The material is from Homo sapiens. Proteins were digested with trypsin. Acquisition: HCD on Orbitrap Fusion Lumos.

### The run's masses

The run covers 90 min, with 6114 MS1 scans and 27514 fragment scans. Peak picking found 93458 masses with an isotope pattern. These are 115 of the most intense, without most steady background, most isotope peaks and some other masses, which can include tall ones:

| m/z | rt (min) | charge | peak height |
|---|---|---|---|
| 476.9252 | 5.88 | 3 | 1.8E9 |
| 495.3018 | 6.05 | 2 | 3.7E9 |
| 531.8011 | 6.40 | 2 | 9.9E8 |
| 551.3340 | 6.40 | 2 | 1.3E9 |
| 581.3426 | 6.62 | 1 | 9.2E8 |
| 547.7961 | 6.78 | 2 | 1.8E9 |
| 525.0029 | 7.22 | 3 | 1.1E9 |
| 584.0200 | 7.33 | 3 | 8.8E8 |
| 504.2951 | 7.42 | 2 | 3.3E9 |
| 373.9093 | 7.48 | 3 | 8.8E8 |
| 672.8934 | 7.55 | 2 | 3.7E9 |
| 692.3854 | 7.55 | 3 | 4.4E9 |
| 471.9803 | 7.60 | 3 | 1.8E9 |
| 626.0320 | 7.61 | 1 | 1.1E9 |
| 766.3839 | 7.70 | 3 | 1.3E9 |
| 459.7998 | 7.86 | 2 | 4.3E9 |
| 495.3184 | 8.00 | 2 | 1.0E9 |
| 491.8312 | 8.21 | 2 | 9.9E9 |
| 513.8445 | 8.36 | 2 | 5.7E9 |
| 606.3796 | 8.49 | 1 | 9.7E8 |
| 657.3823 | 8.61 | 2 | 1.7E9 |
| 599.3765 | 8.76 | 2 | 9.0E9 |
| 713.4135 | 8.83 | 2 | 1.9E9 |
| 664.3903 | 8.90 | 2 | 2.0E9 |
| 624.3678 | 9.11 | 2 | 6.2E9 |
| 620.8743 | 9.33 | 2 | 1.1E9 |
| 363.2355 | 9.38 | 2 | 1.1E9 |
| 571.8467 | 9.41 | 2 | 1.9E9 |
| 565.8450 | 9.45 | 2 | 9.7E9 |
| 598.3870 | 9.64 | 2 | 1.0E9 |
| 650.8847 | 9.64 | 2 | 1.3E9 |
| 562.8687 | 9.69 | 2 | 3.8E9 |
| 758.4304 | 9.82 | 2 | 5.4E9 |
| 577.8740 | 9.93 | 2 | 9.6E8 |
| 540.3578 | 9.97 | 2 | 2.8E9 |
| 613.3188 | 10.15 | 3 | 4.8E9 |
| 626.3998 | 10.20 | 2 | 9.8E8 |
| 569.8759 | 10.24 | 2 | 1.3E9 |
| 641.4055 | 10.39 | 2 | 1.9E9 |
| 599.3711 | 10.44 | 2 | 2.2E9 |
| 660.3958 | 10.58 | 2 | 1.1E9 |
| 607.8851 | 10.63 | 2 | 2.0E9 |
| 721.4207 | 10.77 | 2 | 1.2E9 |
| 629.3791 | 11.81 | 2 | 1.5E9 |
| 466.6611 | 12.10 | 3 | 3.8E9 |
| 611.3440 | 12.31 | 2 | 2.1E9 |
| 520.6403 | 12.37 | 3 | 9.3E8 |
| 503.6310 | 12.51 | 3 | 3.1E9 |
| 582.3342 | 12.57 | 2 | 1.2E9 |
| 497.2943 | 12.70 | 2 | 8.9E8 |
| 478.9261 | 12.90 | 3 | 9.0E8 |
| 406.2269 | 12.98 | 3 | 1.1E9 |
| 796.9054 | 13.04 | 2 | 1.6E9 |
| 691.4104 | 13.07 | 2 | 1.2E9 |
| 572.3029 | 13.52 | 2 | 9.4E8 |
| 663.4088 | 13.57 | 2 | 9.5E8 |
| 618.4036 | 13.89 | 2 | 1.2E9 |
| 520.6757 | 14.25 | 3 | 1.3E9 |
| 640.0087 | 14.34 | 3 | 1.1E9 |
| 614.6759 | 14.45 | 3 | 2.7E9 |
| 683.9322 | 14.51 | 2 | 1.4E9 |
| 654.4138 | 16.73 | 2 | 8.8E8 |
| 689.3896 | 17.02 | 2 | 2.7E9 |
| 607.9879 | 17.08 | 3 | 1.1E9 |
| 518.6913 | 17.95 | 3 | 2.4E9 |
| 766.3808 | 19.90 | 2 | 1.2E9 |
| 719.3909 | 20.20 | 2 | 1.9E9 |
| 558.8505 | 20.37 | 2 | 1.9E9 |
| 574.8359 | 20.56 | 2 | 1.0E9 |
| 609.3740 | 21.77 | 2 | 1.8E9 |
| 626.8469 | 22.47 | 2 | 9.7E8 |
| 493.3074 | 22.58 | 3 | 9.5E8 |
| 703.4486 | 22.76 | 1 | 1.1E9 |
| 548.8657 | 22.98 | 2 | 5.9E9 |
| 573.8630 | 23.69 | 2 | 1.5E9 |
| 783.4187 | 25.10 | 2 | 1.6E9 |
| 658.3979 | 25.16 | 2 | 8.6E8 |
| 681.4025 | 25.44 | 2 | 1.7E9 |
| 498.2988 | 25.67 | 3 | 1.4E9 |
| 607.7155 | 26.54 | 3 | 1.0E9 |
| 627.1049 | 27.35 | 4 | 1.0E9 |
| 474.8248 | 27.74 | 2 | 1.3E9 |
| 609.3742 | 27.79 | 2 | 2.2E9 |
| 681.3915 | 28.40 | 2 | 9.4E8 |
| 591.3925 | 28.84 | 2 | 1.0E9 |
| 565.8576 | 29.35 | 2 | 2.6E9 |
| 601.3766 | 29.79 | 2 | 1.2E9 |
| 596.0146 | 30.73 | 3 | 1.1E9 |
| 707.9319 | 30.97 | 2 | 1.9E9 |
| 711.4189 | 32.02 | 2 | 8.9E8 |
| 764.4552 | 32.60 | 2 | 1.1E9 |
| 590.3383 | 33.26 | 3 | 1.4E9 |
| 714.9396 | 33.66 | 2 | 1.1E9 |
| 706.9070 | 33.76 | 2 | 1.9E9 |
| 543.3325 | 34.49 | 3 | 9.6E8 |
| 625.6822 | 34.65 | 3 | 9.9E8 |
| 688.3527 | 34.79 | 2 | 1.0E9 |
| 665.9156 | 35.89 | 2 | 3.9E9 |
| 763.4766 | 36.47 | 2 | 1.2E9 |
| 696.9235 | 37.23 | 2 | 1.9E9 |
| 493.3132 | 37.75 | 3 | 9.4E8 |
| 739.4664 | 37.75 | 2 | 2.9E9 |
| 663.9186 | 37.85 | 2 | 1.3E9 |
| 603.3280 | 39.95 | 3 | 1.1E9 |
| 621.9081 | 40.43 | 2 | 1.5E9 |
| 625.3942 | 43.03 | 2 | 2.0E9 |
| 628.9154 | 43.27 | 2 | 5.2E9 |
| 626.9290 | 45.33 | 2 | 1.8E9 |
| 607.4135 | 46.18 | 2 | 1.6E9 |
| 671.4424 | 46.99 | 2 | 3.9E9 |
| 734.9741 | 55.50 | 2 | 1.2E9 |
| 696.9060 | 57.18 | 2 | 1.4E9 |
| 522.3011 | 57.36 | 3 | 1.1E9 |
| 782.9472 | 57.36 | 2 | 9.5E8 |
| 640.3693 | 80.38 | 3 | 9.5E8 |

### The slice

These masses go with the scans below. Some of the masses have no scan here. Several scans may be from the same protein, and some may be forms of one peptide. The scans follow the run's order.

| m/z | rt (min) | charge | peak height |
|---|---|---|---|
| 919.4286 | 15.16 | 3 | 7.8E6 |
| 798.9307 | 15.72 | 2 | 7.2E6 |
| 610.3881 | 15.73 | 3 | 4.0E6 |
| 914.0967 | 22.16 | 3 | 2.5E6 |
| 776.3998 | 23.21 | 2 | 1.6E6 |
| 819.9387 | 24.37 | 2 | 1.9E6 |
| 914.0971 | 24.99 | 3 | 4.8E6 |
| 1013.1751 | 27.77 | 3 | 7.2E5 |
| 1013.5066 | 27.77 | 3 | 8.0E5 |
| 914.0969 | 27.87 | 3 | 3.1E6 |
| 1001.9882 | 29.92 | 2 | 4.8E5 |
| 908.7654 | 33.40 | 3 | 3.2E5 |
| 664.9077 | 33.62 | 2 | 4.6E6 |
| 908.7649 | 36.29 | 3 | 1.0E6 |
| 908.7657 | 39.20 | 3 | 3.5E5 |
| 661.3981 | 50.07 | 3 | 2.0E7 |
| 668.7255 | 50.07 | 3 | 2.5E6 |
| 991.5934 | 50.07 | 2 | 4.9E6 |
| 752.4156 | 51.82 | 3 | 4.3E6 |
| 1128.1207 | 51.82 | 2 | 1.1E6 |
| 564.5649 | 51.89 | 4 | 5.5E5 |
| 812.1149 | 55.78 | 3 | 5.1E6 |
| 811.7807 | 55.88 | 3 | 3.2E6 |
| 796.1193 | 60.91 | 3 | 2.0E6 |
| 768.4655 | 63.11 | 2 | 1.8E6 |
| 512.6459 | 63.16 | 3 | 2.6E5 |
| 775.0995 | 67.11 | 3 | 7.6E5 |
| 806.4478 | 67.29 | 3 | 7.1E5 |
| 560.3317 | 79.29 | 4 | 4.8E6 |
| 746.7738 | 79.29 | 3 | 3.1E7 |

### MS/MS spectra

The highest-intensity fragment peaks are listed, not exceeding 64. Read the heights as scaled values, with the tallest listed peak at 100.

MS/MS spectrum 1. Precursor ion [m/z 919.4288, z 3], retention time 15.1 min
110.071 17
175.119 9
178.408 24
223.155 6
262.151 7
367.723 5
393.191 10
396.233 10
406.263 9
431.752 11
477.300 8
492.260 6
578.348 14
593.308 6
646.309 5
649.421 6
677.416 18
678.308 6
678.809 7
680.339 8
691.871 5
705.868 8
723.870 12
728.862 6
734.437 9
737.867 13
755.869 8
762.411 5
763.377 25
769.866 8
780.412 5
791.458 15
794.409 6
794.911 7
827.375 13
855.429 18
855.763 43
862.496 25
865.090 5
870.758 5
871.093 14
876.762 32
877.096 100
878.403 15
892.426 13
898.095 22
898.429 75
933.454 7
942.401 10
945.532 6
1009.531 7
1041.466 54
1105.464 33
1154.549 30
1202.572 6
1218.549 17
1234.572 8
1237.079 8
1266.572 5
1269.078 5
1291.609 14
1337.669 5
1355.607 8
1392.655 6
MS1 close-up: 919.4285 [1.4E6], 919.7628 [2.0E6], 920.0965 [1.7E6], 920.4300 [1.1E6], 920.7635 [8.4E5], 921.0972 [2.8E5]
Top candidate: [TMTpro]-TATVGGAMM[Dioxidation]GSTHIYDM[Oxidation]STVMSR
Reliability: 0.50
Lower-ranked matches: [TMTpro]-TATVGGAM[Dioxidation]MGSTHIYDM[Oxidation]STVMSR 0.40
Localization is not certain.
Source protein: Splicing factor 3B subunit 2 (SF3B2, Q13435)
Fragment annotation for the first candidate: [(1041.466, "y9-CH4SO"), (1105.464, "y9"), (1154.549, "y10-CH4SO"), (763.377, "y7-CH4SO"), (862.496, "b7"), (898.095, "prec-CH4SO(3+)"), (677.416, "b4"), (110.071, "immonium H"), (1218.549, "y10"), (878.403, "y8-CH4SO"), (791.458, "b6"), (1291.609, "y11-CH4SO"), (578.348, "b3"), (827.375, "y7"), (393.191, "y3"), (942.401, "y8"), (175.119, "y1"), (406.263, "b1"), (734.437, "b5"), (680.339, "y6"), (1355.607, "y11"), (769.866, "b13(2+)"), (477.300, "b2"), (678.809, "y11(2+) 13C"), (262.151, "y2"), (678.308, "y11(2+)"), (649.421, "a4"), (1392.655, "y12-CH4SO"), (593.308, "y5"), (492.260, "y4"), (646.309, "y11-CH4SO(2+)")]

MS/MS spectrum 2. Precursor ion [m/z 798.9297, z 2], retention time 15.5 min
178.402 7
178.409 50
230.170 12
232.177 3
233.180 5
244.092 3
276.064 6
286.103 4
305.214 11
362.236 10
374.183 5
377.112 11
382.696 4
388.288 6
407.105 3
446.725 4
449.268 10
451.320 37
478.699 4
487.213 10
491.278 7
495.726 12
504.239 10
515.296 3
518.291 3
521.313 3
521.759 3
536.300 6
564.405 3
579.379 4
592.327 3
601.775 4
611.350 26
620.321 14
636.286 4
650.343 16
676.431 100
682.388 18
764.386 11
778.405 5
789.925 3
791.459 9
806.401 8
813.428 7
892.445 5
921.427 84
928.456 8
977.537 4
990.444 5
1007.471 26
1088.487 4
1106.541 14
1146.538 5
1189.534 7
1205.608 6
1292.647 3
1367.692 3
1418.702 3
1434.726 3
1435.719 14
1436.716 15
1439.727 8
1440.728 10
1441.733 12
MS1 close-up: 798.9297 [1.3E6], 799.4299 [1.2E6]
Top candidate: [TMTpro]-GEEWDPQK[TMTpro]
Reliability: 0.99
Lower-ranked matches: none
Source protein: Sperm-associated antigen 7 (SPAG7, O75391)
Fragment annotation: [(676.431, "y3"), (921.427, "b5"), (451.320, "y1"), (620.321, "b3"), (305.214, "cleaved tag"), (362.236, "b1"), (791.459, "y4"), (806.401, "b4"), (491.278, "b2"), (1146.538, "b7"), (778.405, "a4"), (977.537, "y5"), (579.379, "y2"), (789.925, "prec-H2O(2+)"), (592.327, "a3")]

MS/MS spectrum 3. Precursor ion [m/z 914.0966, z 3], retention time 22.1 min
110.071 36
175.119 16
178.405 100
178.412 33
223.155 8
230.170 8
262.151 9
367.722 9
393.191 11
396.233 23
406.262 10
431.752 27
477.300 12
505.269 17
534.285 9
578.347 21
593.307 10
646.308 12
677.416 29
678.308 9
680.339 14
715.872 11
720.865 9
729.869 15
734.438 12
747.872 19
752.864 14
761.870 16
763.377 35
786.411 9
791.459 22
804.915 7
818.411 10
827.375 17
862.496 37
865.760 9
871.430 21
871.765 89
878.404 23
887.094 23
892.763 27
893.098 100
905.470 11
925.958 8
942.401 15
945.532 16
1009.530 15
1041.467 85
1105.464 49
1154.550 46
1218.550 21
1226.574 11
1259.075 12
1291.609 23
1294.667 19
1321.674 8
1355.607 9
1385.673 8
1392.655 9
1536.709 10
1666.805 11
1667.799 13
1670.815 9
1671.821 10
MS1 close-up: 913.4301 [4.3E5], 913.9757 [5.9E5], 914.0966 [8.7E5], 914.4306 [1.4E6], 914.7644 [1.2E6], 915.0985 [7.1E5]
Top candidate: [TMTpro]-TATVGGAM[Oxidation]MGSTHIYDM[Oxidation]STVMSR
Reliability: 0.99
Lower-ranked matches: none
Source protein: Splicing factor 3B subunit 2 (SF3B2, Q13435)
Fragment annotation: [(1041.467, "y9-CH4SO"), (1105.464, "y9"), (1154.550, "y10-CH4SO"), (862.496, "b7"), (110.071, "immonium H"), (763.377, "y7-CH4SO"), (677.416, "b4"), (892.763, "prec-CH4SO(3+)"), (878.404, "y8-CH4SO"), (1291.609, "y11-CH4SO"), (791.459, "b6"), (1218.550, "y10"), (578.347, "b3"), (827.375, "y7"), (945.532, "b8-CH4SO"), (761.870, "b13(2+)"), (175.119, "y1"), (942.401, "y8"), (1009.530, "b8"), (752.864, "b13-H2O(2+)"), (680.339, "y6"), (646.308, "y11-CH4SO(2+)"), (734.438, "b5"), (477.300, "b2"), (393.191, "y3"), (406.262, "b1"), (593.307, "y5"), (818.411, "b14(2+)"), (1536.709, "y14-CH4SO"), (262.151, "y2"), (1355.607, "y11"), (678.308, "y11(2+)"), (1392.655, "y12-CH4SO"), (1385.673, "b12"), (1321.674, "b12-CH4SO")]

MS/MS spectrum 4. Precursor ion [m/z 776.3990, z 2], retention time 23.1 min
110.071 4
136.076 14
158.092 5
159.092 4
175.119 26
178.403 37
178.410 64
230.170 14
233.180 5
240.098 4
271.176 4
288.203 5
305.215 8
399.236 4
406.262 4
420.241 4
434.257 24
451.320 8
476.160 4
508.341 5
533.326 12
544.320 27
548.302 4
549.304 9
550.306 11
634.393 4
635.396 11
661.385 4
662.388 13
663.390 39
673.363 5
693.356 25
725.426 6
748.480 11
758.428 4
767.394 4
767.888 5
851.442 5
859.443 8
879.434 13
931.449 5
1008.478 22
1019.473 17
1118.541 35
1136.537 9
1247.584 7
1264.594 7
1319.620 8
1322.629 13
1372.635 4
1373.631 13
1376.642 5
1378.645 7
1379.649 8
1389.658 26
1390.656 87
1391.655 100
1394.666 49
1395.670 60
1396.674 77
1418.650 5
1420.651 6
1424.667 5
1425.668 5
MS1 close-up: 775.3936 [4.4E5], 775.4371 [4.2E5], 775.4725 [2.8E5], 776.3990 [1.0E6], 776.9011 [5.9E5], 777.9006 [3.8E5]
Top candidate: [TMTpro]-EVC[Carbamidomethyl]WEQQLR
Reliability: 0.99
Lower-ranked matches: none
Source protein: Nck-associated protein 5-like (NCKAP5L, Q9HCH0)
Fragment annotation: [(1118.541, "y8"), (544.320, "y4"), (175.119, "y1"), (693.356, "b3"), (434.257, "b1"), (1008.478, "b5"), (1019.473, "y7"), (879.434, "b4"), (533.326, "b2"), (1136.537, "b6"), (305.215, "cleaved tag"), (859.443, "y6"), (1264.594, "b7"), (851.442, "a4"), (767.888, "prec-NH3(2+)"), (158.092, "y1-NH3"), (673.363, "y5"), (288.203, "y2"), (159.092, "immonium W"), (271.176, "y2-NH3"), (476.160, "C[Carbamidomethyl]WE internal"), (406.262, "a1"), (767.394, "prec-H2O(2+)"), (399.236, "y3-NH3")]

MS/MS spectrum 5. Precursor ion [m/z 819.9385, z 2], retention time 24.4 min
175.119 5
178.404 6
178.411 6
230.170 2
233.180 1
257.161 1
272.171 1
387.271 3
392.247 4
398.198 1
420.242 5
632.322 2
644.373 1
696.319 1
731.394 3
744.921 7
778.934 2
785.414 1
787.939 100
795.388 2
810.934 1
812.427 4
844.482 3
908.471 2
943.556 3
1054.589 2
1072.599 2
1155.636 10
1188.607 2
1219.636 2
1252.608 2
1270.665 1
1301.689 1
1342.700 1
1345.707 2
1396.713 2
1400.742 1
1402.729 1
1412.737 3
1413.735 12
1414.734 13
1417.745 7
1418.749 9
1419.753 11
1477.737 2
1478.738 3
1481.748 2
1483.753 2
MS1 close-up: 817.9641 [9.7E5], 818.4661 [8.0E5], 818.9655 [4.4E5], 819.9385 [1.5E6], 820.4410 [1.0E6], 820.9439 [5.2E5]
Top candidate: [TMTpro]-DM[Oxidation]EVLSQEIVR
Reliability: 0.99
Lower-ranked matches: none
Source protein: GRIP1-associated protein 1 (GRIPAP1, Q4V328)
Fragment annotation: [(787.939, "prec-CH4SO(2+)"), (1155.636, "y10-CH4SO"), (420.242, "b1"), (175.119, "y1"), (392.247, "a1"), (731.394, "b4-CH4SO"), (387.271, "y3"), (844.482, "y7"), (943.556, "y8"), (1072.599, "y9"), (1188.607, "b8-CH4SO"), (632.322, "b3-CH4SO"), (795.388, "b4"), (1219.636, "y10"), (908.471, "b5"), (1252.608, "b8"), (1054.589, "y9-H2O"), (696.319, "b3"), (644.373, "y5"), (257.161, "y2-NH3"), (1301.689, "b9-CH4SO"), (810.934, "prec-H2O(2+)")]

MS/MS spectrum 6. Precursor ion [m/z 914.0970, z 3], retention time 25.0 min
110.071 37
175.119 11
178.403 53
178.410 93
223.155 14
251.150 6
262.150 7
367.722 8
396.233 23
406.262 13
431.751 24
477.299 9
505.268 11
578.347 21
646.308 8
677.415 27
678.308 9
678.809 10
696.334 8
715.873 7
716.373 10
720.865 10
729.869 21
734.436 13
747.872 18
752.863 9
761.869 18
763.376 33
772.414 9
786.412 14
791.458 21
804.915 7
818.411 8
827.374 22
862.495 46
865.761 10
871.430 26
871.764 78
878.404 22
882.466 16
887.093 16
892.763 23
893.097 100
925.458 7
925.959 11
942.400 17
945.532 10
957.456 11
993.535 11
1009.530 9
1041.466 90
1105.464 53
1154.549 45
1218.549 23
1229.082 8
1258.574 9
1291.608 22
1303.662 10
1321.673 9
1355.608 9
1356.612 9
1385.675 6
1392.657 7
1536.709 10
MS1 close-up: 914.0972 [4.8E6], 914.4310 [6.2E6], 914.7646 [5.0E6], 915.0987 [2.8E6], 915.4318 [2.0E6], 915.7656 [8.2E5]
Same precursor as scan 3, but 3 min later. A modification may sit on another residue here, which would move the fragments between the two sites. Recurring here: that scan's y1, y2, y7, y8, y9, y10, y11 and y11(2+).
Top candidate: [TMTpro]-TATVGGAM[Oxidation]MGSTHIYDMSTVM[Oxidation]SR
Reliability: 0.80
Lower-ranked matches: [TMTpro]-TATVGGAMM[Oxidation]GSTHIYDMSTVM[Oxidation]SR 0.15
Localization is not certain.
Source protein: Splicing factor 3B subunit 2 (SF3B2, Q13435)
Fragment annotation for the first candidate: [(1041.466, "y9-CH4SO"), (1105.464, "y9"), (862.495, "b7"), (1154.549, "y10-CH4SO"), (110.071, "immonium H"), (763.376, "y7-CH4SO"), (677.415, "b4"), (892.763, "prec-CH4SO(3+)"), (1218.549, "y10"), (827.374, "y7"), (1291.608, "y11-CH4SO"), (878.404, "y8-CH4SO"), (578.347, "b3"), (791.458, "b6"), (761.869, "b13(2+)"), (942.400, "y8"), (406.262, "b1"), (734.436, "b5"), (957.456, "b16(2+)"), (175.119, "y1"), (1536.709, "y14-CH4SO"), (945.532, "b8-CH4SO"), (678.809, "y11(2+) 13C"), (678.308, "y11(2+)"), (477.299, "b2"), (1321.673, "b12-CH4SO"), (1356.612, "y11 13C"), (1355.608, "y11"), (752.863, "b13-H2O(2+)"), (1009.530, "b8"), (646.308, "y11-CH4SO(2+)"), (696.334, "y6"), (818.411, "b14(2+)"), (262.150, "y2"), (1392.657, "y12-CH4SO"), (1385.675, "b12")]

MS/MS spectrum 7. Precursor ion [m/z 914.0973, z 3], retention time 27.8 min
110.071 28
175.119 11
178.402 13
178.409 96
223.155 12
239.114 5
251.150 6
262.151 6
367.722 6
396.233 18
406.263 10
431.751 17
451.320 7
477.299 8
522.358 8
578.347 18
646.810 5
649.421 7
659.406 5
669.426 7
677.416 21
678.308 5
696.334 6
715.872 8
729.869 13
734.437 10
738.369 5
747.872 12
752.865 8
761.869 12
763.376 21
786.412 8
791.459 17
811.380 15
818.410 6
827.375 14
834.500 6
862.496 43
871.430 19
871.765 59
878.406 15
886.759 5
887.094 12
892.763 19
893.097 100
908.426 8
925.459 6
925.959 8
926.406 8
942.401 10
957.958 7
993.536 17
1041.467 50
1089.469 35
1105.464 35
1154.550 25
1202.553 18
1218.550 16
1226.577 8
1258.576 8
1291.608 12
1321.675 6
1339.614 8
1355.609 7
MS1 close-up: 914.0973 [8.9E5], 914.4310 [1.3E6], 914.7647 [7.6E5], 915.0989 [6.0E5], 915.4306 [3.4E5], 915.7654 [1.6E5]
Same precursor as scan 3, but 6 min later. A modification may sit on another residue here, which would move the fragments between the two sites. The peaks in common include scan 3's y1, y2, y7, y8, y9, y10, y11 and y11(2+).
Top candidate: [TMTpro]-TATVGGAMM[Oxidation]GSTHIYDMSTVM[Oxidation]SR
Reliability: 0.95
Lower-ranked matches: none
Source protein: Splicing factor 3B subunit 2 (SF3B2, Q13435)
Fragment annotation: [(1041.467, "y9-CH4SO"), (862.496, "b7"), (1105.464, "y9"), (110.071, "immonium H"), (1154.550, "y10-CH4SO"), (763.376, "y7-CH4SO"), (677.416, "b4"), (892.763, "prec-CH4SO(3+)"), (578.347, "b3"), (791.459, "b6"), (993.536, "b8"), (1218.550, "y10"), (878.406, "y8-CH4SO"), (827.375, "y7"), (761.869, "b13(2+)"), (1291.608, "y11-CH4SO"), (175.119, "y1"), (942.401, "y8"), (406.263, "b1"), (734.437, "b5"), (908.426, "prec-NH3(3+)"), (477.299, "b2"), (752.865, "b13-H2O(2+)"), (649.421, "a4"), (1355.609, "y11"), (818.410, "b14(2+)"), (1321.675, "b12-CH4SO"), (262.151, "y2"), (834.500, "a7"), (696.334, "y6"), (678.308, "y11(2+)"), (659.406, "b4-H2O")]

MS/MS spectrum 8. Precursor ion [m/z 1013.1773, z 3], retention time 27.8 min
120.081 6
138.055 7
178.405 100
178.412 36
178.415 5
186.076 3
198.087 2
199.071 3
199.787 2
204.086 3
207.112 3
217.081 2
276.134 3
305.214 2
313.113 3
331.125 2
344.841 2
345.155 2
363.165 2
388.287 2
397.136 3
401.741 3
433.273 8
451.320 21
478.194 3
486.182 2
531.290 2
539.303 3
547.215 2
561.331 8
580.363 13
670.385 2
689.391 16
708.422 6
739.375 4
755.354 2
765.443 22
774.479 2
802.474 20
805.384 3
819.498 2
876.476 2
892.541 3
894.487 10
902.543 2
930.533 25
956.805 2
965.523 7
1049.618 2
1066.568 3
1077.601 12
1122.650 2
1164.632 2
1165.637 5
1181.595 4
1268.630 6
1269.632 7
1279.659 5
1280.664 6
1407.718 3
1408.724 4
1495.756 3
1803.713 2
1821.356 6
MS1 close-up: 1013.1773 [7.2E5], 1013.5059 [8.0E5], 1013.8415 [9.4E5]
Top candidate: [TMTpro]-QQQLQFSDQSFQSDTAEGQEK[TMTpro]
Reliability: 0.99
Lower-ranked matches: none
Source protein: Zinc finger protein 337 (ZNF337, Q9Y3M9)
Fragment annotation: [(930.533, "b5"), (765.443, "y4"), (451.320, "y1"), (802.474, "b4"), (689.391, "b3"), (580.363, "y2"), (1077.601, "b6"), (894.487, "y5"), (433.273, "b1"), (561.331, "b2"), (965.523, "y6"), (1269.632, "y9 13C"), (120.081, "immonium F"), (1280.664, "b8 13C"), (708.422, "y3"), (1268.630, "y9"), (1279.659, "b8"), (1181.595, "y8"), (1408.724, "b9 13C"), (1066.568, "y7"), (478.194, "QFSD internal"), (1407.718, "b9"), (276.134, "QF internal"), (199.071, "DT-H2O internal"), (313.113, "SDQ-H2O internal"), (1164.632, "b7"), (774.479, "a4"), (305.214, "cleaved tag"), (363.165, "QFS internal"), (331.125, "SDQ internal"), (902.543, "a5"), (345.155, "QFS-H2O internal"), (876.476, "y5-H2O"), (217.081, "DT internal")]

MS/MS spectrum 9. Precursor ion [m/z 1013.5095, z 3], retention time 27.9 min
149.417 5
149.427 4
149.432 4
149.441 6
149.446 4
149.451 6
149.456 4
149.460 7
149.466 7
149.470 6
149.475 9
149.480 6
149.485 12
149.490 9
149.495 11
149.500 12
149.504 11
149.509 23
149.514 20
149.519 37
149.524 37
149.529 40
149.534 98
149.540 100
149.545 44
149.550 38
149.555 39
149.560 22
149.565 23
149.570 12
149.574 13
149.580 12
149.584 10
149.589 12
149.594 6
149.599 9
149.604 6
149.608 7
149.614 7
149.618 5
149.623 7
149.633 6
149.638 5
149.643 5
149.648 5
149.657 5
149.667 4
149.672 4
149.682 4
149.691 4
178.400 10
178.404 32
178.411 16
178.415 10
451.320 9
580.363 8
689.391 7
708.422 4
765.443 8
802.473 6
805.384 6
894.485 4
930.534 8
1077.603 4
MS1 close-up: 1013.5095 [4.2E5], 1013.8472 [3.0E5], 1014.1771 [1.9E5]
Top candidate: [TMTpro]-QQQLQFSDQSFQSDTAEGQEK[TMTpro] at M+1
Reliability: 0.85
Lower-ranked matches: none
Source protein: Zinc finger protein 337 (ZNF337, Q9Y3M9)
Fragment annotation: [(451.320, "y1"), (765.443, "y4"), (580.363, "y2"), (930.534, "b5"), (689.391, "b3"), (802.473, "b4"), (1077.603, "b6"), (708.422, "y3"), (894.485, "y5")]

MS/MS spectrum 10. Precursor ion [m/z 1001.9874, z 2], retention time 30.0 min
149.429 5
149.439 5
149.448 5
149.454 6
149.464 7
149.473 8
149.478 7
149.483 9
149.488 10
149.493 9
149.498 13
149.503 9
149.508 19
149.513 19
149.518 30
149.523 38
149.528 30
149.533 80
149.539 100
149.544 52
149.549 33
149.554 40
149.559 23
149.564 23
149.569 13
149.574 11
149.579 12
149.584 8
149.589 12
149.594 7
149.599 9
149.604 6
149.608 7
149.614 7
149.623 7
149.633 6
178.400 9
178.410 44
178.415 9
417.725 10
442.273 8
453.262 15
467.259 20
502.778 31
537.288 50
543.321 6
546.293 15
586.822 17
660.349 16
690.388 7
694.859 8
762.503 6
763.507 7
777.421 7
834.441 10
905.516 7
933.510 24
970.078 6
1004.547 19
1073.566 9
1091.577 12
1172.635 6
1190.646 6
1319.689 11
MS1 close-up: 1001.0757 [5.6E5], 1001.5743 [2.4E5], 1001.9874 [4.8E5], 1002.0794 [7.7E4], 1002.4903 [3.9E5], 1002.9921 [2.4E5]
Top candidate: [TMTpro]-HTFSGVASVESSSGEAF
Reliability: 0.99
Lower-ranked matches: none
Source protein: Alpha-2-HS-glycoprotein (AHSG, P12763, Bos taurus), a common contaminant
Fragment annotation: [(537.288, "b8-H2O(2+)"), (933.510, "b6"), (1004.547, "b7"), (586.822, "b9-H2O(2+)"), (660.349, "b10(2+)"), (546.293, "b8(2+)"), (1091.577, "b8"), (1319.689, "b10"), (834.441, "b5"), (1073.566, "b8-H2O"), (694.859, "b11-H2O(2+)"), (442.273, "b1"), (690.388, "b3"), (905.516, "a6"), (777.421, "b4"), (1172.635, "b9-H2O"), (543.321, "b2"), (1190.646, "b9")]

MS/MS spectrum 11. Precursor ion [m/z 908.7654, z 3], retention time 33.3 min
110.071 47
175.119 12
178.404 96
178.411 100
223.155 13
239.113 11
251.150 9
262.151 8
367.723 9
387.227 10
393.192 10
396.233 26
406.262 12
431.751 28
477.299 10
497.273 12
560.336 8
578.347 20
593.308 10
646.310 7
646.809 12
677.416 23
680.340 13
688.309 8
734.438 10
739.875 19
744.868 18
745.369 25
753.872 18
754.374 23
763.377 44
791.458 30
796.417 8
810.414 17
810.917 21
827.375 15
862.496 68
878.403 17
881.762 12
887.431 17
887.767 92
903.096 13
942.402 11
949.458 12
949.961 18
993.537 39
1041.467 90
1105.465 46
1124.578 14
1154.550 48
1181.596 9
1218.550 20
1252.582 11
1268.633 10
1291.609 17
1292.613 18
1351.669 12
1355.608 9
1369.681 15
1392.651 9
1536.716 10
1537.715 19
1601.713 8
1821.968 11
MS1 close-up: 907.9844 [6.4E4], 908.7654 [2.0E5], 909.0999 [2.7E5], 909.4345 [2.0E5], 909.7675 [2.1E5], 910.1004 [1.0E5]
Compared with scan 3, the neutral mass is about 15.99 Da lighter. Shared peaks include scan 3's y3, y5, y6, y7, y8, y9, y10 and y11. Shifted by that mass, divided by the ion's charge: that scan's b8 to 993.537, b12 to 1369.681, b13(2+) to 753.872, b14(2+) to 810.414.
Top candidate: [TMTpro]-TATVGGAMMGSTHIYDM[Oxidation]STVMSR
Reliability: 0.99
Lower-ranked matches: none
Source protein: Splicing factor 3B subunit 2 (SF3B2, Q13435)
Fragment annotation: [(1041.467, "y9-CH4SO"), (862.496, "b7"), (1154.550, "y10-CH4SO"), (110.071, "immonium H"), (1105.465, "y9"), (763.377, "y7-CH4SO"), (993.537, "b8"), (791.458, "b6"), (745.369, "b13-H2O(2+) 13C"), (754.374, "b13(2+) 13C"), (677.416, "b4"), (810.917, "b14(2+) 13C"), (578.347, "b3"), (1218.550, "y10"), (1537.715, "y14-CH4SO 13C"), (753.872, "b13(2+)"), (1292.613, "y11-CH4SO 13C"), (744.868, "b13-H2O(2+)"), (949.961, "b16(2+) 13C"), (887.431, "prec-CH4SO(3+)"), (810.414, "b14(2+)"), (878.403, "y8-CH4SO"), (1291.609, "y11-CH4SO"), (1369.681, "b12"), (827.375, "y7"), (1124.578, "b9"), (680.340, "y6"), (903.096, "prec-NH3(3+)"), (175.119, "y1"), (406.262, "b1"), (949.458, "b16(2+)"), (1351.669, "b12-H2O"), (942.402, "y8"), (477.299, "b2"), (1536.716, "y14-CH4SO"), (593.308, "y5"), (1268.633, "b11"), (393.192, "y3"), (734.438, "b5"), (1355.608, "y11"), (1181.596, "b10"), (1392.651, "y12-CH4SO"), (262.151, "y2"), (560.336, "b3-H2O")]

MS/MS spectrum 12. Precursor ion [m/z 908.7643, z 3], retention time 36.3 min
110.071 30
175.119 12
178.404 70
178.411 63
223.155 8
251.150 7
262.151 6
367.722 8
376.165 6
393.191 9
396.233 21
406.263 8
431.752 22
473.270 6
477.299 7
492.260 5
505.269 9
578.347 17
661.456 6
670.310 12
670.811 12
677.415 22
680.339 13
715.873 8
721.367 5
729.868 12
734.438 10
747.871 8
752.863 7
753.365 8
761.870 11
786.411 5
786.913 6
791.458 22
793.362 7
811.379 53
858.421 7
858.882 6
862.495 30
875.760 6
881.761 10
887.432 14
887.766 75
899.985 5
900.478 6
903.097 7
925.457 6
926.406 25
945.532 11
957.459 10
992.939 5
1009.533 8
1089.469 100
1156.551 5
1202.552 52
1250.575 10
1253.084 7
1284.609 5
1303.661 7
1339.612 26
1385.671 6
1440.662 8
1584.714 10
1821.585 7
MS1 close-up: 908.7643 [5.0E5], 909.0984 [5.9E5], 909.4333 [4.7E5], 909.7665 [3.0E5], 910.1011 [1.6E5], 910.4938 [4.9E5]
The same precursor as scan 11, but 3 min later. A modification may sit on another residue here, which would move the fragments between the two sites. Recurring here: scan 11's b4, b5, b6, b7, y1, y2, y3 and y6.
Top candidate: [TMTpro]-TATVGGAM[Oxidation]MGSTHIYDMSTVMSR
Reliability: 0.98
Lower-ranked matches: none
Source protein: Splicing factor 3B subunit 2 (SF3B2, Q13435)
Fragment annotation: [(1089.469, "y9"), (811.379, "y7"), (1202.552, "y10"), (862.495, "b7"), (110.071, "immonium H"), (1339.612, "y11"), (926.406, "y8"), (677.415, "b4"), (791.458, "b6"), (578.347, "b3"), (887.432, "prec-CH4SO(3+)"), (680.339, "y6"), (670.811, "y11(2+) 13C"), (175.119, "y1"), (670.310, "y11(2+)"), (761.870, "b13(2+)"), (945.532, "b8-CH4SO"), (957.459, "b16(2+)"), (734.438, "b5"), (1584.714, "y14"), (393.191, "y3"), (1009.533, "b8"), (753.365, "b13-H2O(2+) 13C"), (223.155, "HI-CO internal"), (1440.662, "y12"), (406.263, "b1"), (752.863, "b13-H2O(2+)"), (477.299, "b2"), (793.362, "y7-H2O"), (251.150, "HI internal"), (903.097, "prec-NH3(3+)"), (1385.671, "b12"), (262.151, "y2"), (376.165, "y3-NH3"), (492.260, "y4")]

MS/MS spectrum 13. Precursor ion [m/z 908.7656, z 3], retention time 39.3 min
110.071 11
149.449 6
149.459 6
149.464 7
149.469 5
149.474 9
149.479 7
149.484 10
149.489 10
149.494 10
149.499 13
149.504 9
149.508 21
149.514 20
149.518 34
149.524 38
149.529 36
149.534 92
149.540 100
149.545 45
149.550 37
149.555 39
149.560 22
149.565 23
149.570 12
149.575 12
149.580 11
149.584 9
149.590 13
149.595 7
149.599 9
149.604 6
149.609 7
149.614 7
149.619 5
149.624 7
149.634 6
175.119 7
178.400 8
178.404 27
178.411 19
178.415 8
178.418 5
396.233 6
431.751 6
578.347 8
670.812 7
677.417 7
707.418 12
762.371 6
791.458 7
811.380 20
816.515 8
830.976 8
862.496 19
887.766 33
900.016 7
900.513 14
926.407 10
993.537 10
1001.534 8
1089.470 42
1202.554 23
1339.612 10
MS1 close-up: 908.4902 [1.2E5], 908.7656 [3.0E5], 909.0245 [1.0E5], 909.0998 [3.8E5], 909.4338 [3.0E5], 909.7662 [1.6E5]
The same precursor as scan 11, but 6 min later. A modification may sit on another residue here, which would move the fragments between the two sites. Shared peaks include that scan's b3, b4, b6, b7, b8 and y1.
Top candidate: [TMTpro]-TATVGGAMM[Oxidation]GSTHIYDMSTVMSR
Reliability: 0.95
Lower-ranked matches: none
Source protein: Splicing factor 3B subunit 2 (SF3B2, Q13435)
Fragment annotation: [(1089.470, "y9"), (1202.554, "y10"), (811.380, "y7"), (862.496, "b7"), (110.071, "immonium H"), (926.407, "y8"), (993.537, "b8"), (1339.612, "y11"), (578.347, "b3"), (677.417, "b4"), (791.458, "b6"), (175.119, "y1")]

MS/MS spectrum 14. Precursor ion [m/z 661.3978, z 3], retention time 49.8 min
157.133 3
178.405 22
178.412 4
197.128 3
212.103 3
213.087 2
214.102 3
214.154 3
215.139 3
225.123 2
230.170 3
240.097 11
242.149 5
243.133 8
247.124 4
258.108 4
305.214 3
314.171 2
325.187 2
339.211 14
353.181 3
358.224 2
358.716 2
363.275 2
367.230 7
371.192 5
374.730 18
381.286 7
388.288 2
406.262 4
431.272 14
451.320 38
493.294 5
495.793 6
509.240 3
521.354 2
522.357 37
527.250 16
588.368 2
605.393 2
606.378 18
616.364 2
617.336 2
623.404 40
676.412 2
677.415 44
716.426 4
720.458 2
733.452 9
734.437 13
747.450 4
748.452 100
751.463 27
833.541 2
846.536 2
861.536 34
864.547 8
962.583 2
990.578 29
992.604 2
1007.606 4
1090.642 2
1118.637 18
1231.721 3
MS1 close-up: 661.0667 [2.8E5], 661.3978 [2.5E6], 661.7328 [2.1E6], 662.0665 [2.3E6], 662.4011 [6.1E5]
Top candidate: [TMTpro]-TSLAALEQIQTAK[TMTpro]
Reliability: 0.99
Lower-ranked matches: none
Source protein: GRIP1-associated protein 1 (GRIPAP1, Q4V328)
Fragment annotation: [(748.452, "b5"), (677.415, "b4"), (623.404, "y3"), (451.320, "y1"), (522.357, "y2"), (861.536, "b6"), (990.578, "b7"), (751.463, "y4"), (1118.637, "b8"), (606.378, "b3"), (734.437, "y4-NH3"), (240.097, "EQ-H2O internal"), (733.452, "y4-H2O"), (864.547, "y5"), (243.133, "LE internal"), (367.230, "y4-H2O(2+)"), (493.294, "b2"), (371.192, "LEQ internal"), (242.149, "QI internal"), (406.262, "b1"), (258.108, "EQ internal"), (305.214, "cleaved tag"), (1231.721, "b9"), (215.139, "LE-CO internal"), (353.181, "LEQ-H2O internal"), (214.154, "QI-CO internal"), (720.458, "a5"), (1090.642, "a8"), (833.541, "a6"), (314.171, "ALE internal"), (225.123, "LE-H2O internal"), (992.604, "y6"), (962.583, "a7"), (846.536, "y5-H2O"), (588.368, "b3-H2O"), (605.393, "y3-H2O")]

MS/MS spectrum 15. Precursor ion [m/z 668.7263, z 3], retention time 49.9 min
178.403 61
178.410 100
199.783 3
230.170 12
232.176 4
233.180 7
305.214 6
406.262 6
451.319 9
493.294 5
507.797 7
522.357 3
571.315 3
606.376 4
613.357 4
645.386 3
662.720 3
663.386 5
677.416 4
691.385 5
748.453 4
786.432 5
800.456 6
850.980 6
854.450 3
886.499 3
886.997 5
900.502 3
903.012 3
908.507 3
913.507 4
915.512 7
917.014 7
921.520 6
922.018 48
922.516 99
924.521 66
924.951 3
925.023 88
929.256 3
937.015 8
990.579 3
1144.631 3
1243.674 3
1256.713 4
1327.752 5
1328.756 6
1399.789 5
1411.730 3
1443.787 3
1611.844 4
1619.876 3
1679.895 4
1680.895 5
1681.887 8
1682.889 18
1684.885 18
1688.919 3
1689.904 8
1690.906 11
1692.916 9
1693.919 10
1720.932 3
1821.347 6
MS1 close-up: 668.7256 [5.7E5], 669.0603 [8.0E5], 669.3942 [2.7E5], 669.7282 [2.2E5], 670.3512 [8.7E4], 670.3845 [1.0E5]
Top candidate: no confident match

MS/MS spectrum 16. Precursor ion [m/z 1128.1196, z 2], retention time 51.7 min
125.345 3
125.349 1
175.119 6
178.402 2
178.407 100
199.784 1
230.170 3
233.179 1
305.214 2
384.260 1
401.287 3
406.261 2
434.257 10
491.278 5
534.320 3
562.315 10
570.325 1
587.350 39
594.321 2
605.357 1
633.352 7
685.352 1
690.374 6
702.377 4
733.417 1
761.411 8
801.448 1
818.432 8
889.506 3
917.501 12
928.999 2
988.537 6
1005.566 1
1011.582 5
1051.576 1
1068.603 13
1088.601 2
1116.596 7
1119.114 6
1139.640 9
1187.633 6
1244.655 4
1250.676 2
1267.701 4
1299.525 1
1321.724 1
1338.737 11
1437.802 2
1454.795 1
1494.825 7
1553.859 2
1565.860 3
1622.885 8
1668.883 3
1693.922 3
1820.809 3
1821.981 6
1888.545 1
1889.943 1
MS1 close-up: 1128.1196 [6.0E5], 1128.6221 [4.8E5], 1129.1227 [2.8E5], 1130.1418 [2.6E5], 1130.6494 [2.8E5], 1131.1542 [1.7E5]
Top candidate: [TMTpro]-EGAAGAGVAQAGPLVDGELLR
Reliability: 0.99
Lower-ranked matches: none
Source protein: GRIP1-associated protein 1 (GRIPAP1, Q4V328)
Fragment annotation: [(587.350, "y5"), (1068.603, "y10"), (917.501, "b8"), (1338.737, "y13"), (434.257, "b1"), (562.315, "b3"), (1139.640, "y11"), (818.432, "b7"), (761.411, "b6"), (1622.885, "y17"), (1494.825, "y15"), (1116.596, "b10"), (633.352, "b4"), (988.537, "b9"), (1187.633, "b11"), (1821.981, "y20"), (690.374, "b5"), (1119.114, "prec-H2O(2+)"), (175.119, "y1"), (1011.582, "y9"), (491.278, "b2"), (1267.701, "y12"), (1244.655, "b12"), (702.377, "y6"), (1693.922, "y18"), (401.287, "y3"), (1668.883, "b16"), (534.320, "a3"), (889.506, "a8"), (1565.860, "y16"), (305.214, "cleaved tag"), (406.261, "a1"), (1250.676, "y12-NH3"), (1553.859, "b15"), (1437.802, "y14"), (1088.601, "a10"), (733.417, "a6"), (1454.795, "b14"), (801.448, "y7"), (605.357, "a4"), (685.352, "y6-NH3"), (570.325, "y11(2+)"), (1051.576, "y10-NH3"), (384.260, "y3-NH3")]

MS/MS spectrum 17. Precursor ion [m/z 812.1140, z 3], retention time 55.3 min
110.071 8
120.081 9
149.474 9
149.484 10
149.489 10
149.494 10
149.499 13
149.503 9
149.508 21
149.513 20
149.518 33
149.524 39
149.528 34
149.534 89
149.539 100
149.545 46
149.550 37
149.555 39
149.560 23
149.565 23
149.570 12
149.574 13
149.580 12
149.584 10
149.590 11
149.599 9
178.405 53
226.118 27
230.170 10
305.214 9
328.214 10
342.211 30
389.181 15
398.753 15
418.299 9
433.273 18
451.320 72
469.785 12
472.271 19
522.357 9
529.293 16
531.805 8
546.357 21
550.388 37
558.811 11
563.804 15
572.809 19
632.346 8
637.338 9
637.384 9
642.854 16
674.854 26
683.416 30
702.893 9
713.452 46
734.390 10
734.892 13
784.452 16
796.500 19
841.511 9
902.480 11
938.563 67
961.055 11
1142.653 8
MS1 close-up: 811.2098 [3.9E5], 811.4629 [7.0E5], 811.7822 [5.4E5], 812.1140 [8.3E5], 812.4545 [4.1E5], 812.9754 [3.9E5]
Top candidate: [TMTpro]-QIHLM[Oxidation]NSFGFPQYVK[TMTpro] at M+1
Reliability: 0.99
Lower-ranked matches: none
Source protein: Origin recognition complex subunit 4 (ORC4, O43929)
Fragment annotation: [(451.320, "y1"), (938.563, "y5"), (713.452, "y3"), (550.388, "y2"), (342.211, "b3(2+)"), (683.416, "b3"), (674.854, "b9(2+)"), (546.357, "b2"), (572.809, "b7(2+)"), (796.500, "b4"), (472.271, "b5(2+)"), (433.273, "b1"), (529.293, "b6(2+)"), (398.753, "b4(2+)"), (563.804, "b7-H2O(2+)"), (389.181, "PQY internal"), (469.785, "y5(2+)"), (841.511, "y4"), (120.081, "immonium F"), (305.214, "cleaved tag"), (637.338, "b8-H2O(2+)"), (110.071, "immonium H"), (1142.653, "y7")]

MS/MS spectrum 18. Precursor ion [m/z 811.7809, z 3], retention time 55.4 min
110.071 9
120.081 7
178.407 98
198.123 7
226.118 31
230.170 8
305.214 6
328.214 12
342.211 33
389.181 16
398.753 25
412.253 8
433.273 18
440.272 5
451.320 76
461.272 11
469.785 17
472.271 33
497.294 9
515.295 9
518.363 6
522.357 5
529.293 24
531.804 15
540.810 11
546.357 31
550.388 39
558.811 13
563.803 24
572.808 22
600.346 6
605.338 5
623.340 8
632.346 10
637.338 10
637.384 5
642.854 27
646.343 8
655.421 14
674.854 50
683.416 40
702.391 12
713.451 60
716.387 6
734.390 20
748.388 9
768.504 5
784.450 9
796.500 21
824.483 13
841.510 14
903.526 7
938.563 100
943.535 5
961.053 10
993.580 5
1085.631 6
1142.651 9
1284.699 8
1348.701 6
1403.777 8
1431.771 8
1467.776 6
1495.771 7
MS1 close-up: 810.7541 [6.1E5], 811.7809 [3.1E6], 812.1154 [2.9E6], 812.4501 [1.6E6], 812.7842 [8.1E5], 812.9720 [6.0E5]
Top candidate: [TMTpro]-QIHLM[Oxidation]NSFGFPQYVK[TMTpro]
Reliability: 0.99
Lower-ranked matches: none
Source protein: Origin recognition complex subunit 4 (ORC4, O43929)
Fragment annotation: [(938.563, "y5"), (451.320, "y1"), (713.451, "y3"), (674.854, "b9(2+)"), (683.416, "b3"), (550.388, "y2"), (342.211, "b3(2+)"), (472.271, "b5(2+)"), (226.118, "PQ internal"), (546.357, "b2"), (398.753, "b4(2+)"), (529.293, "b6(2+)"), (563.803, "b7-H2O(2+)"), (572.808, "b7(2+)"), (796.500, "b4"), (433.273, "b1"), (469.785, "y5(2+)"), (389.181, "PQY internal"), (655.421, "a3"), (841.510, "y4"), (824.483, "y4-NH3"), (461.272, "y5-NH3(2+)"), (637.338, "b8-H2O(2+)"), (1142.651, "y7"), (110.071, "immonium H"), (748.388, "b10(2+)"), (646.343, "b8(2+)"), (1431.771, "b10-CH4SO"), (1284.699, "b9-CH4SO"), (198.123, "PQ-CO internal"), (120.081, "immonium F"), (1495.771, "b10"), (1085.631, "y6"), (1348.701, "b9"), (1467.776, "a10"), (518.363, "a2"), (305.214, "cleaved tag"), (768.504, "a4"), (943.535, "b5"), (993.580, "b6-CH4SO")]

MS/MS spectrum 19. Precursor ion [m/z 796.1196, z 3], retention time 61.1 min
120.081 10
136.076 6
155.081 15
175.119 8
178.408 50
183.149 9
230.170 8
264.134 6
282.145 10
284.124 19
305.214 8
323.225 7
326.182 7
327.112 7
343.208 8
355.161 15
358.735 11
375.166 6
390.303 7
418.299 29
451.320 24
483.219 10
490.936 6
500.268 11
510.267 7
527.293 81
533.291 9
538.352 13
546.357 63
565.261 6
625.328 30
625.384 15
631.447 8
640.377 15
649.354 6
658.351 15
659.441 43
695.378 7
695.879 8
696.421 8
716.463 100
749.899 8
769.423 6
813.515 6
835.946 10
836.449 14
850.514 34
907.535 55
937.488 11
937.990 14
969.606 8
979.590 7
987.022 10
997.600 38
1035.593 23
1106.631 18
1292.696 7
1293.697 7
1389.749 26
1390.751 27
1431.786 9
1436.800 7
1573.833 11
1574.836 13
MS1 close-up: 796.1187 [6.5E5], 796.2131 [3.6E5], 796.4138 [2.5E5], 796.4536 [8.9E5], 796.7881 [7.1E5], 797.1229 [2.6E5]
Top candidate: [TMTpro]-LQIGPPSPGEAQGPLLPSPAR
Reliability: 0.99
Lower-ranked matches: none
Source protein: Nck-associated protein 5-like (NCKAP5L, Q9HCH0)
Fragment annotation: [(716.463, "b4"), (527.293, "y5"), (546.357, "b2"), (907.535, "y9"), (659.441, "b3"), (997.600, "b7"), (850.514, "y8"), (418.299, "b1"), (1390.751, "y14 13C"), (1389.749, "y14"), (1035.593, "y10"), (284.124, "PGE internal"), (1106.631, "y11"), (640.377, "y6"), (155.081, "GP internal"), (355.161, "PGEA internal"), (836.449, "y17(2+) 13C"), (1574.836, "y16 13C"), (1573.833, "y16"), (483.219, "PGEAQ internal"), (282.145, "PPS internal"), (835.946, "y17(2+)"), (175.119, "y1"), (969.606, "a7"), (343.208, "y3"), (631.447, "a3"), (305.214, "cleaved tag"), (695.879, "y14(2+) 13C"), (510.267, "y5-NH3"), (979.590, "b7-H2O"), (695.378, "y14(2+)"), (1293.697, "y13 13C"), (390.303, "a1"), (1292.696, "y13"), (326.182, "y3-NH3"), (264.134, "PPS-H2O internal"), (565.261, "PPSPGE internal"), (813.515, "b5")]

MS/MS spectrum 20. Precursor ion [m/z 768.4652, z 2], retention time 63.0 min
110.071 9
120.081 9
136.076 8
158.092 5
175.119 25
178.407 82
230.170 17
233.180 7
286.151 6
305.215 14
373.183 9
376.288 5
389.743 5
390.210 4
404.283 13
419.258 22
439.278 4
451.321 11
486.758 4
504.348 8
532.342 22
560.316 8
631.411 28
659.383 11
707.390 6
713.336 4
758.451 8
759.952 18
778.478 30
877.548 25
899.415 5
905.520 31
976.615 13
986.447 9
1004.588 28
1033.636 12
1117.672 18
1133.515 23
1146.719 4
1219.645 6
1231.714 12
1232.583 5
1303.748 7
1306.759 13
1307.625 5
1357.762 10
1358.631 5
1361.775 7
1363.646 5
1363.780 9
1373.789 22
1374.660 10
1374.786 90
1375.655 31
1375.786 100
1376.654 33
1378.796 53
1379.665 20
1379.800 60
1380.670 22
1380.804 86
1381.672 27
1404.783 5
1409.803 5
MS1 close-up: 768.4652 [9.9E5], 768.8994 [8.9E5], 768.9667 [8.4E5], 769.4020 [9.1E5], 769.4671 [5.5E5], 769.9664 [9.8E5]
Top candidate: [TMTpro]-NLVFVVGLSQR
Reliability: 0.99
Lower-ranked matches: none
Source protein: CCR4-NOT transcription complex subunit 4 (CNOT4, O95628)
Fragment annotation: [(905.520, "y8"), (778.478, "b4"), (631.411, "b3"), (1004.588, "y9"), (877.548, "b5"), (175.119, "y1"), (419.258, "b1"), (532.342, "b2"), (759.952, "prec-NH3(2+)"), (1117.672, "y10"), (305.215, "cleaved tag"), (976.615, "b6"), (1033.636, "b7"), (659.383, "y6"), (120.081, "immonium F"), (373.183, "y3-NH3"), (560.316, "y5"), (504.348, "a2"), (758.451, "y7"), (286.151, "y2-NH3"), (158.092, "y1-NH3"), (390.210, "y3"), (1146.719, "b8")]
Apparently also in the isolation window: [TMTpro]-VFSWGFGGYGR, 2+, precursor 768.90. Ions: y7 713.336, y8 899.415, y9 986.447, y10 1133.515

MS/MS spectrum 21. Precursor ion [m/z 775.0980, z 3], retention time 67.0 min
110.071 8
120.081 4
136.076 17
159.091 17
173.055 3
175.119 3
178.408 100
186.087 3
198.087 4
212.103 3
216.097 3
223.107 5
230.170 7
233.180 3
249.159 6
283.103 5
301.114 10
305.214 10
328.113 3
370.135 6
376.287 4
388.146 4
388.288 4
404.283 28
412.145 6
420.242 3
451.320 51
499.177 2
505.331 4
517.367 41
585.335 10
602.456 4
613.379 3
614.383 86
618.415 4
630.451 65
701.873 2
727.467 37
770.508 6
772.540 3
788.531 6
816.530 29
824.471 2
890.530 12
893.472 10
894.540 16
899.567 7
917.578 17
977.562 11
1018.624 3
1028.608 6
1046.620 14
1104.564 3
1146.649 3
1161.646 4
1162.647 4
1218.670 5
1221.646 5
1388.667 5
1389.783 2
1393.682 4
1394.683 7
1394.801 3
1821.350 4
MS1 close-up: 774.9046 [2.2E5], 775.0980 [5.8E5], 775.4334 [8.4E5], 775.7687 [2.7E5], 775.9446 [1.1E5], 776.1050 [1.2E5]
Top candidate: unidentified

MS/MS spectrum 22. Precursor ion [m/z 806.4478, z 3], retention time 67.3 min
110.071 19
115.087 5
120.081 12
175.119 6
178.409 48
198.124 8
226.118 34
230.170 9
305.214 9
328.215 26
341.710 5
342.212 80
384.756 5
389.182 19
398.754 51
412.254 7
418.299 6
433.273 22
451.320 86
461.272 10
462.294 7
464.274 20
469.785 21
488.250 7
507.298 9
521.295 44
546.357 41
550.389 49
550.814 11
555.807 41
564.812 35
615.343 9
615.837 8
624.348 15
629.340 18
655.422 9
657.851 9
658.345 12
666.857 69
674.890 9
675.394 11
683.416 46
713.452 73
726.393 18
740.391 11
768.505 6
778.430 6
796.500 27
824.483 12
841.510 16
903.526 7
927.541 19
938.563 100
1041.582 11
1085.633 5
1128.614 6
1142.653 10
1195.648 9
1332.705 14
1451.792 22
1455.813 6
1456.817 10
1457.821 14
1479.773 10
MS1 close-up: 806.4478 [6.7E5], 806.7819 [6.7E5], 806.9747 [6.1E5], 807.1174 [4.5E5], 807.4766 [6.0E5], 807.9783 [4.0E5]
Compared with scan 18, the neutral mass is about 16.00 Da lighter. The peaks in common include that scan's y1, y2, y3, y4, y5, y5(2+), y6 and y7. Shifted by that mass, divided by the ion's charge: that scan's b5 to 927.541, b5(2+) to 464.274, b6(2+) to 521.295, b7(2+) to 564.812, b9 to 1332.705.
Top candidate: [TMTpro]-QIHLMNSFGFPQYVK[TMTpro]
Reliability: 0.99
Lower-ranked matches: none
Source protein: Origin recognition complex subunit 4 (ORC4, O43929)
Fragment annotation: [(938.563, "y5"), (451.320, "y1"), (342.212, "b3(2+)"), (713.452, "y3"), (666.857, "b9(2+)"), (398.754, "b4(2+)"), (550.389, "y2"), (683.416, "b3"), (521.295, "b6(2+)"), (546.357, "b2"), (555.807, "b7-H2O(2+)"), (564.812, "b7(2+)"), (226.118, "PQ internal"), (796.500, "b4"), (433.273, "b1"), (469.785, "y5(2+)"), (464.274, "b5(2+)"), (110.071, "immonium H"), (389.182, "PQY internal"), (927.541, "b5"), (629.340, "b8-H2O(2+)"), (841.510, "y4"), (1332.705, "b9"), (824.483, "y4-NH3"), (120.081, "immonium F"), (658.345, "b9-NH3(2+)"), (1041.582, "b6"), (740.391, "b10(2+)"), (1479.773, "b10"), (461.272, "y5-NH3(2+)"), (1142.653, "y7"), (655.422, "a3"), (305.214, "cleaved tag"), (657.851, "b9-H2O(2+)"), (198.124, "PQ-CO internal"), (488.250, "PQYV internal"), (1128.614, "b7"), (768.505, "a4"), (1085.633, "y6")]

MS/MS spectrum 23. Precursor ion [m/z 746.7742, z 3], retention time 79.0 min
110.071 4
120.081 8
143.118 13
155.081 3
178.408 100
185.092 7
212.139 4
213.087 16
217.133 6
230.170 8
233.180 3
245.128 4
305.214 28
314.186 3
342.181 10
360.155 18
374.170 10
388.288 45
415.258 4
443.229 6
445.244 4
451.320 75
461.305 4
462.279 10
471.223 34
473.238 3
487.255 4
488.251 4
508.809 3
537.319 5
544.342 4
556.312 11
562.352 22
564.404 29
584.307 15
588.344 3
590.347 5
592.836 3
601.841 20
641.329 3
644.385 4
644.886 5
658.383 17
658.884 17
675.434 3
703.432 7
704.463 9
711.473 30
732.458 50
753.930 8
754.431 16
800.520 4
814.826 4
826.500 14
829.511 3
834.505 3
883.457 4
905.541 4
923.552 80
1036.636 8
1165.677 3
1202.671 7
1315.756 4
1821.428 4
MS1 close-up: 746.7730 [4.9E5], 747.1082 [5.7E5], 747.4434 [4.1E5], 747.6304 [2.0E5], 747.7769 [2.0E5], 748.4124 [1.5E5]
Top candidate: GIEK[TMTpro]PPFELPDFIK[TMTpro]
Reliability: 0.99
Lower-ranked matches: none
Source protein: Splicing factor 3B subunit 2 (SF3B2, Q13435)
Fragment annotation: [(923.552, "y5"), (451.320, "y1"), (732.458, "b4"), (471.223, "PPFE internal"), (711.473, "y3"), (564.404, "y2"), (305.214, "cleaved tag"), (562.352, "EK[TMTpro] internal"), (601.841, "b8(2+)"), (360.155, "PDF internal"), (658.884, "b9(2+) 13C"), (658.383, "b9(2+)"), (213.087, "PD internal"), (584.307, "PPFEL internal"), (826.500, "y4"), (143.118, "a2"), (374.170, "PFE internal"), (462.279, "y5(2+)"), (342.181, "PPF internal"), (704.463, "a4"), (120.081, "immonium F"), (1036.636, "y6"), (753.930, "y10(2+)"), (185.092, "PD-CO internal"), (1202.671, "b8"), (217.133, "PF-CO internal"), (537.319, "b7(2+)"), (487.255, "PFEL internal"), (1315.756, "b9"), (245.128, "PF internal"), (544.342, "EK[TMTpro]-H2O internal"), (905.541, "y5-H2O"), (415.258, "b5(2+)"), (829.511, "b5"), (592.836, "b8-H2O(2+)"), (1165.677, "y7"), (473.238, "LPDF internal"), (675.434, "IEK[TMTpro] internal")]

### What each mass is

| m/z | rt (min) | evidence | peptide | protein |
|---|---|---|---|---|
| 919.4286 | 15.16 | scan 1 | [TMTpro]-TATVGGAMM[Dioxidation]GSTHIYDM[Oxidation]STVMSR (site uncertain) | SF3B2 |
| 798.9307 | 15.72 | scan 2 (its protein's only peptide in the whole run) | [TMTpro]-GEEWDPQK[TMTpro] | SPAG7 (rests on one peptide) |
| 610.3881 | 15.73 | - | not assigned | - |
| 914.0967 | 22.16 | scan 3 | [TMTpro]-TATVGGAM[Oxidation]MGSTHIYDM[Oxidation]STVMSR | SF3B2 |
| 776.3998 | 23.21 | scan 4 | [TMTpro]-EVC[Carbamidomethyl]WEQQLR | NCKAP5L |
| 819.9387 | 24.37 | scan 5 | [TMTpro]-DM[Oxidation]EVLSQEIVR | GRIPAP1 |
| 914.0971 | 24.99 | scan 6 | [TMTpro]-TATVGGAM[Oxidation]MGSTHIYDMSTVM[Oxidation]SR (site uncertain) | SF3B2 |
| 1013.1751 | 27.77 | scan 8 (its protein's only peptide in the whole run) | [TMTpro]-QQQLQFSDQSFQSDTAEGQEK[TMTpro] | ZNF337 (rests on one peptide) |
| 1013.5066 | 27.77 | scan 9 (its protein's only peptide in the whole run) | [TMTpro]-QQQLQFSDQSFQSDTAEGQEK[TMTpro] at M+1 | ZNF337 (rests on one peptide) |
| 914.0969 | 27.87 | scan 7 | [TMTpro]-TATVGGAMM[Oxidation]GSTHIYDMSTVM[Oxidation]SR | SF3B2 |
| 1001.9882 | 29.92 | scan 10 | [TMTpro]-HTFSGVASVESSSGEAF | AHSG of Bos taurus, a contaminant |
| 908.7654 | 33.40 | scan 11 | [TMTpro]-TATVGGAMMGSTHIYDM[Oxidation]STVMSR | SF3B2 |
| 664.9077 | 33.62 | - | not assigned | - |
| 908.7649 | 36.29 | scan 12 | [TMTpro]-TATVGGAM[Oxidation]MGSTHIYDMSTVMSR | SF3B2 |
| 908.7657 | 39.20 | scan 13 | [TMTpro]-TATVGGAMM[Oxidation]GSTHIYDMSTVMSR | SF3B2 |
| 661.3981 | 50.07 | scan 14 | [TMTpro]-TSLAALEQIQTAK[TMTpro] | GRIPAP1 |
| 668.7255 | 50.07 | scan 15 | not assigned | - |
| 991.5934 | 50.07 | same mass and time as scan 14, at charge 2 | [TMTpro]-TSLAALEQIQTAK[TMTpro] | GRIPAP1 |
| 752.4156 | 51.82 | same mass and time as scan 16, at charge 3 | [TMTpro]-EGAAGAGVAQAGPLVDGELLR | GRIPAP1 |
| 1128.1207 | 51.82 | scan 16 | [TMTpro]-EGAAGAGVAQAGPLVDGELLR | GRIPAP1 |
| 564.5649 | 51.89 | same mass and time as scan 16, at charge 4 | [TMTpro]-EGAAGAGVAQAGPLVDGELLR | GRIPAP1 |
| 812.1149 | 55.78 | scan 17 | [TMTpro]-QIHLM[Oxidation]NSFGFPQYVK[TMTpro] at M+1 | ORC4 |
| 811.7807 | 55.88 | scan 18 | [TMTpro]-QIHLM[Oxidation]NSFGFPQYVK[TMTpro] | ORC4 |
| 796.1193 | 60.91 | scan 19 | [TMTpro]-LQIGPPSPGEAQGPLLPSPAR | NCKAP5L |
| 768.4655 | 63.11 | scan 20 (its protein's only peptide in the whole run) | [TMTpro]-NLVFVVGLSQR | CNOT4 (rests on one peptide) |
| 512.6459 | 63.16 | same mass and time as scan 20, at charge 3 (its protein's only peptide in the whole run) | [TMTpro]-NLVFVVGLSQR | CNOT4 (rests on one peptide) |
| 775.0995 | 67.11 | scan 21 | not assigned | - |
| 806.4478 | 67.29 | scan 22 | [TMTpro]-QIHLMNSFGFPQYVK[TMTpro] | ORC4 |
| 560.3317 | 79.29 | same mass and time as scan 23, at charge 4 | GIEK[TMTpro]PPFELPDFIK[TMTpro] | SF3B2 |
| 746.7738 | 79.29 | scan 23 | GIEK[TMTpro]PPFELPDFIK[TMTpro] | SF3B2 |

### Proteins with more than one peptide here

- Scans 1, 3, 6, 7, 11, 12, 13 and 23: 2 peptides of Splicing factor 3B subunit 2 (SF3B2, Q13435). These scans cover residues 516-529 and 792-814 of its 895 residues.
- Scans 4 and 19: 2 peptides of Nck-associated protein 5-like (NCKAP5L, Q9HCH0). These scans cover residues 155-163 and 434-454 of its 1334 residues.
- Scans 5, 14 and 16: 3 peptides of GRIP1-associated protein 1 (GRIPAP1, Q4V328). These scans cover residues 119-139, 340-352 and 812-822 of its 841 residues.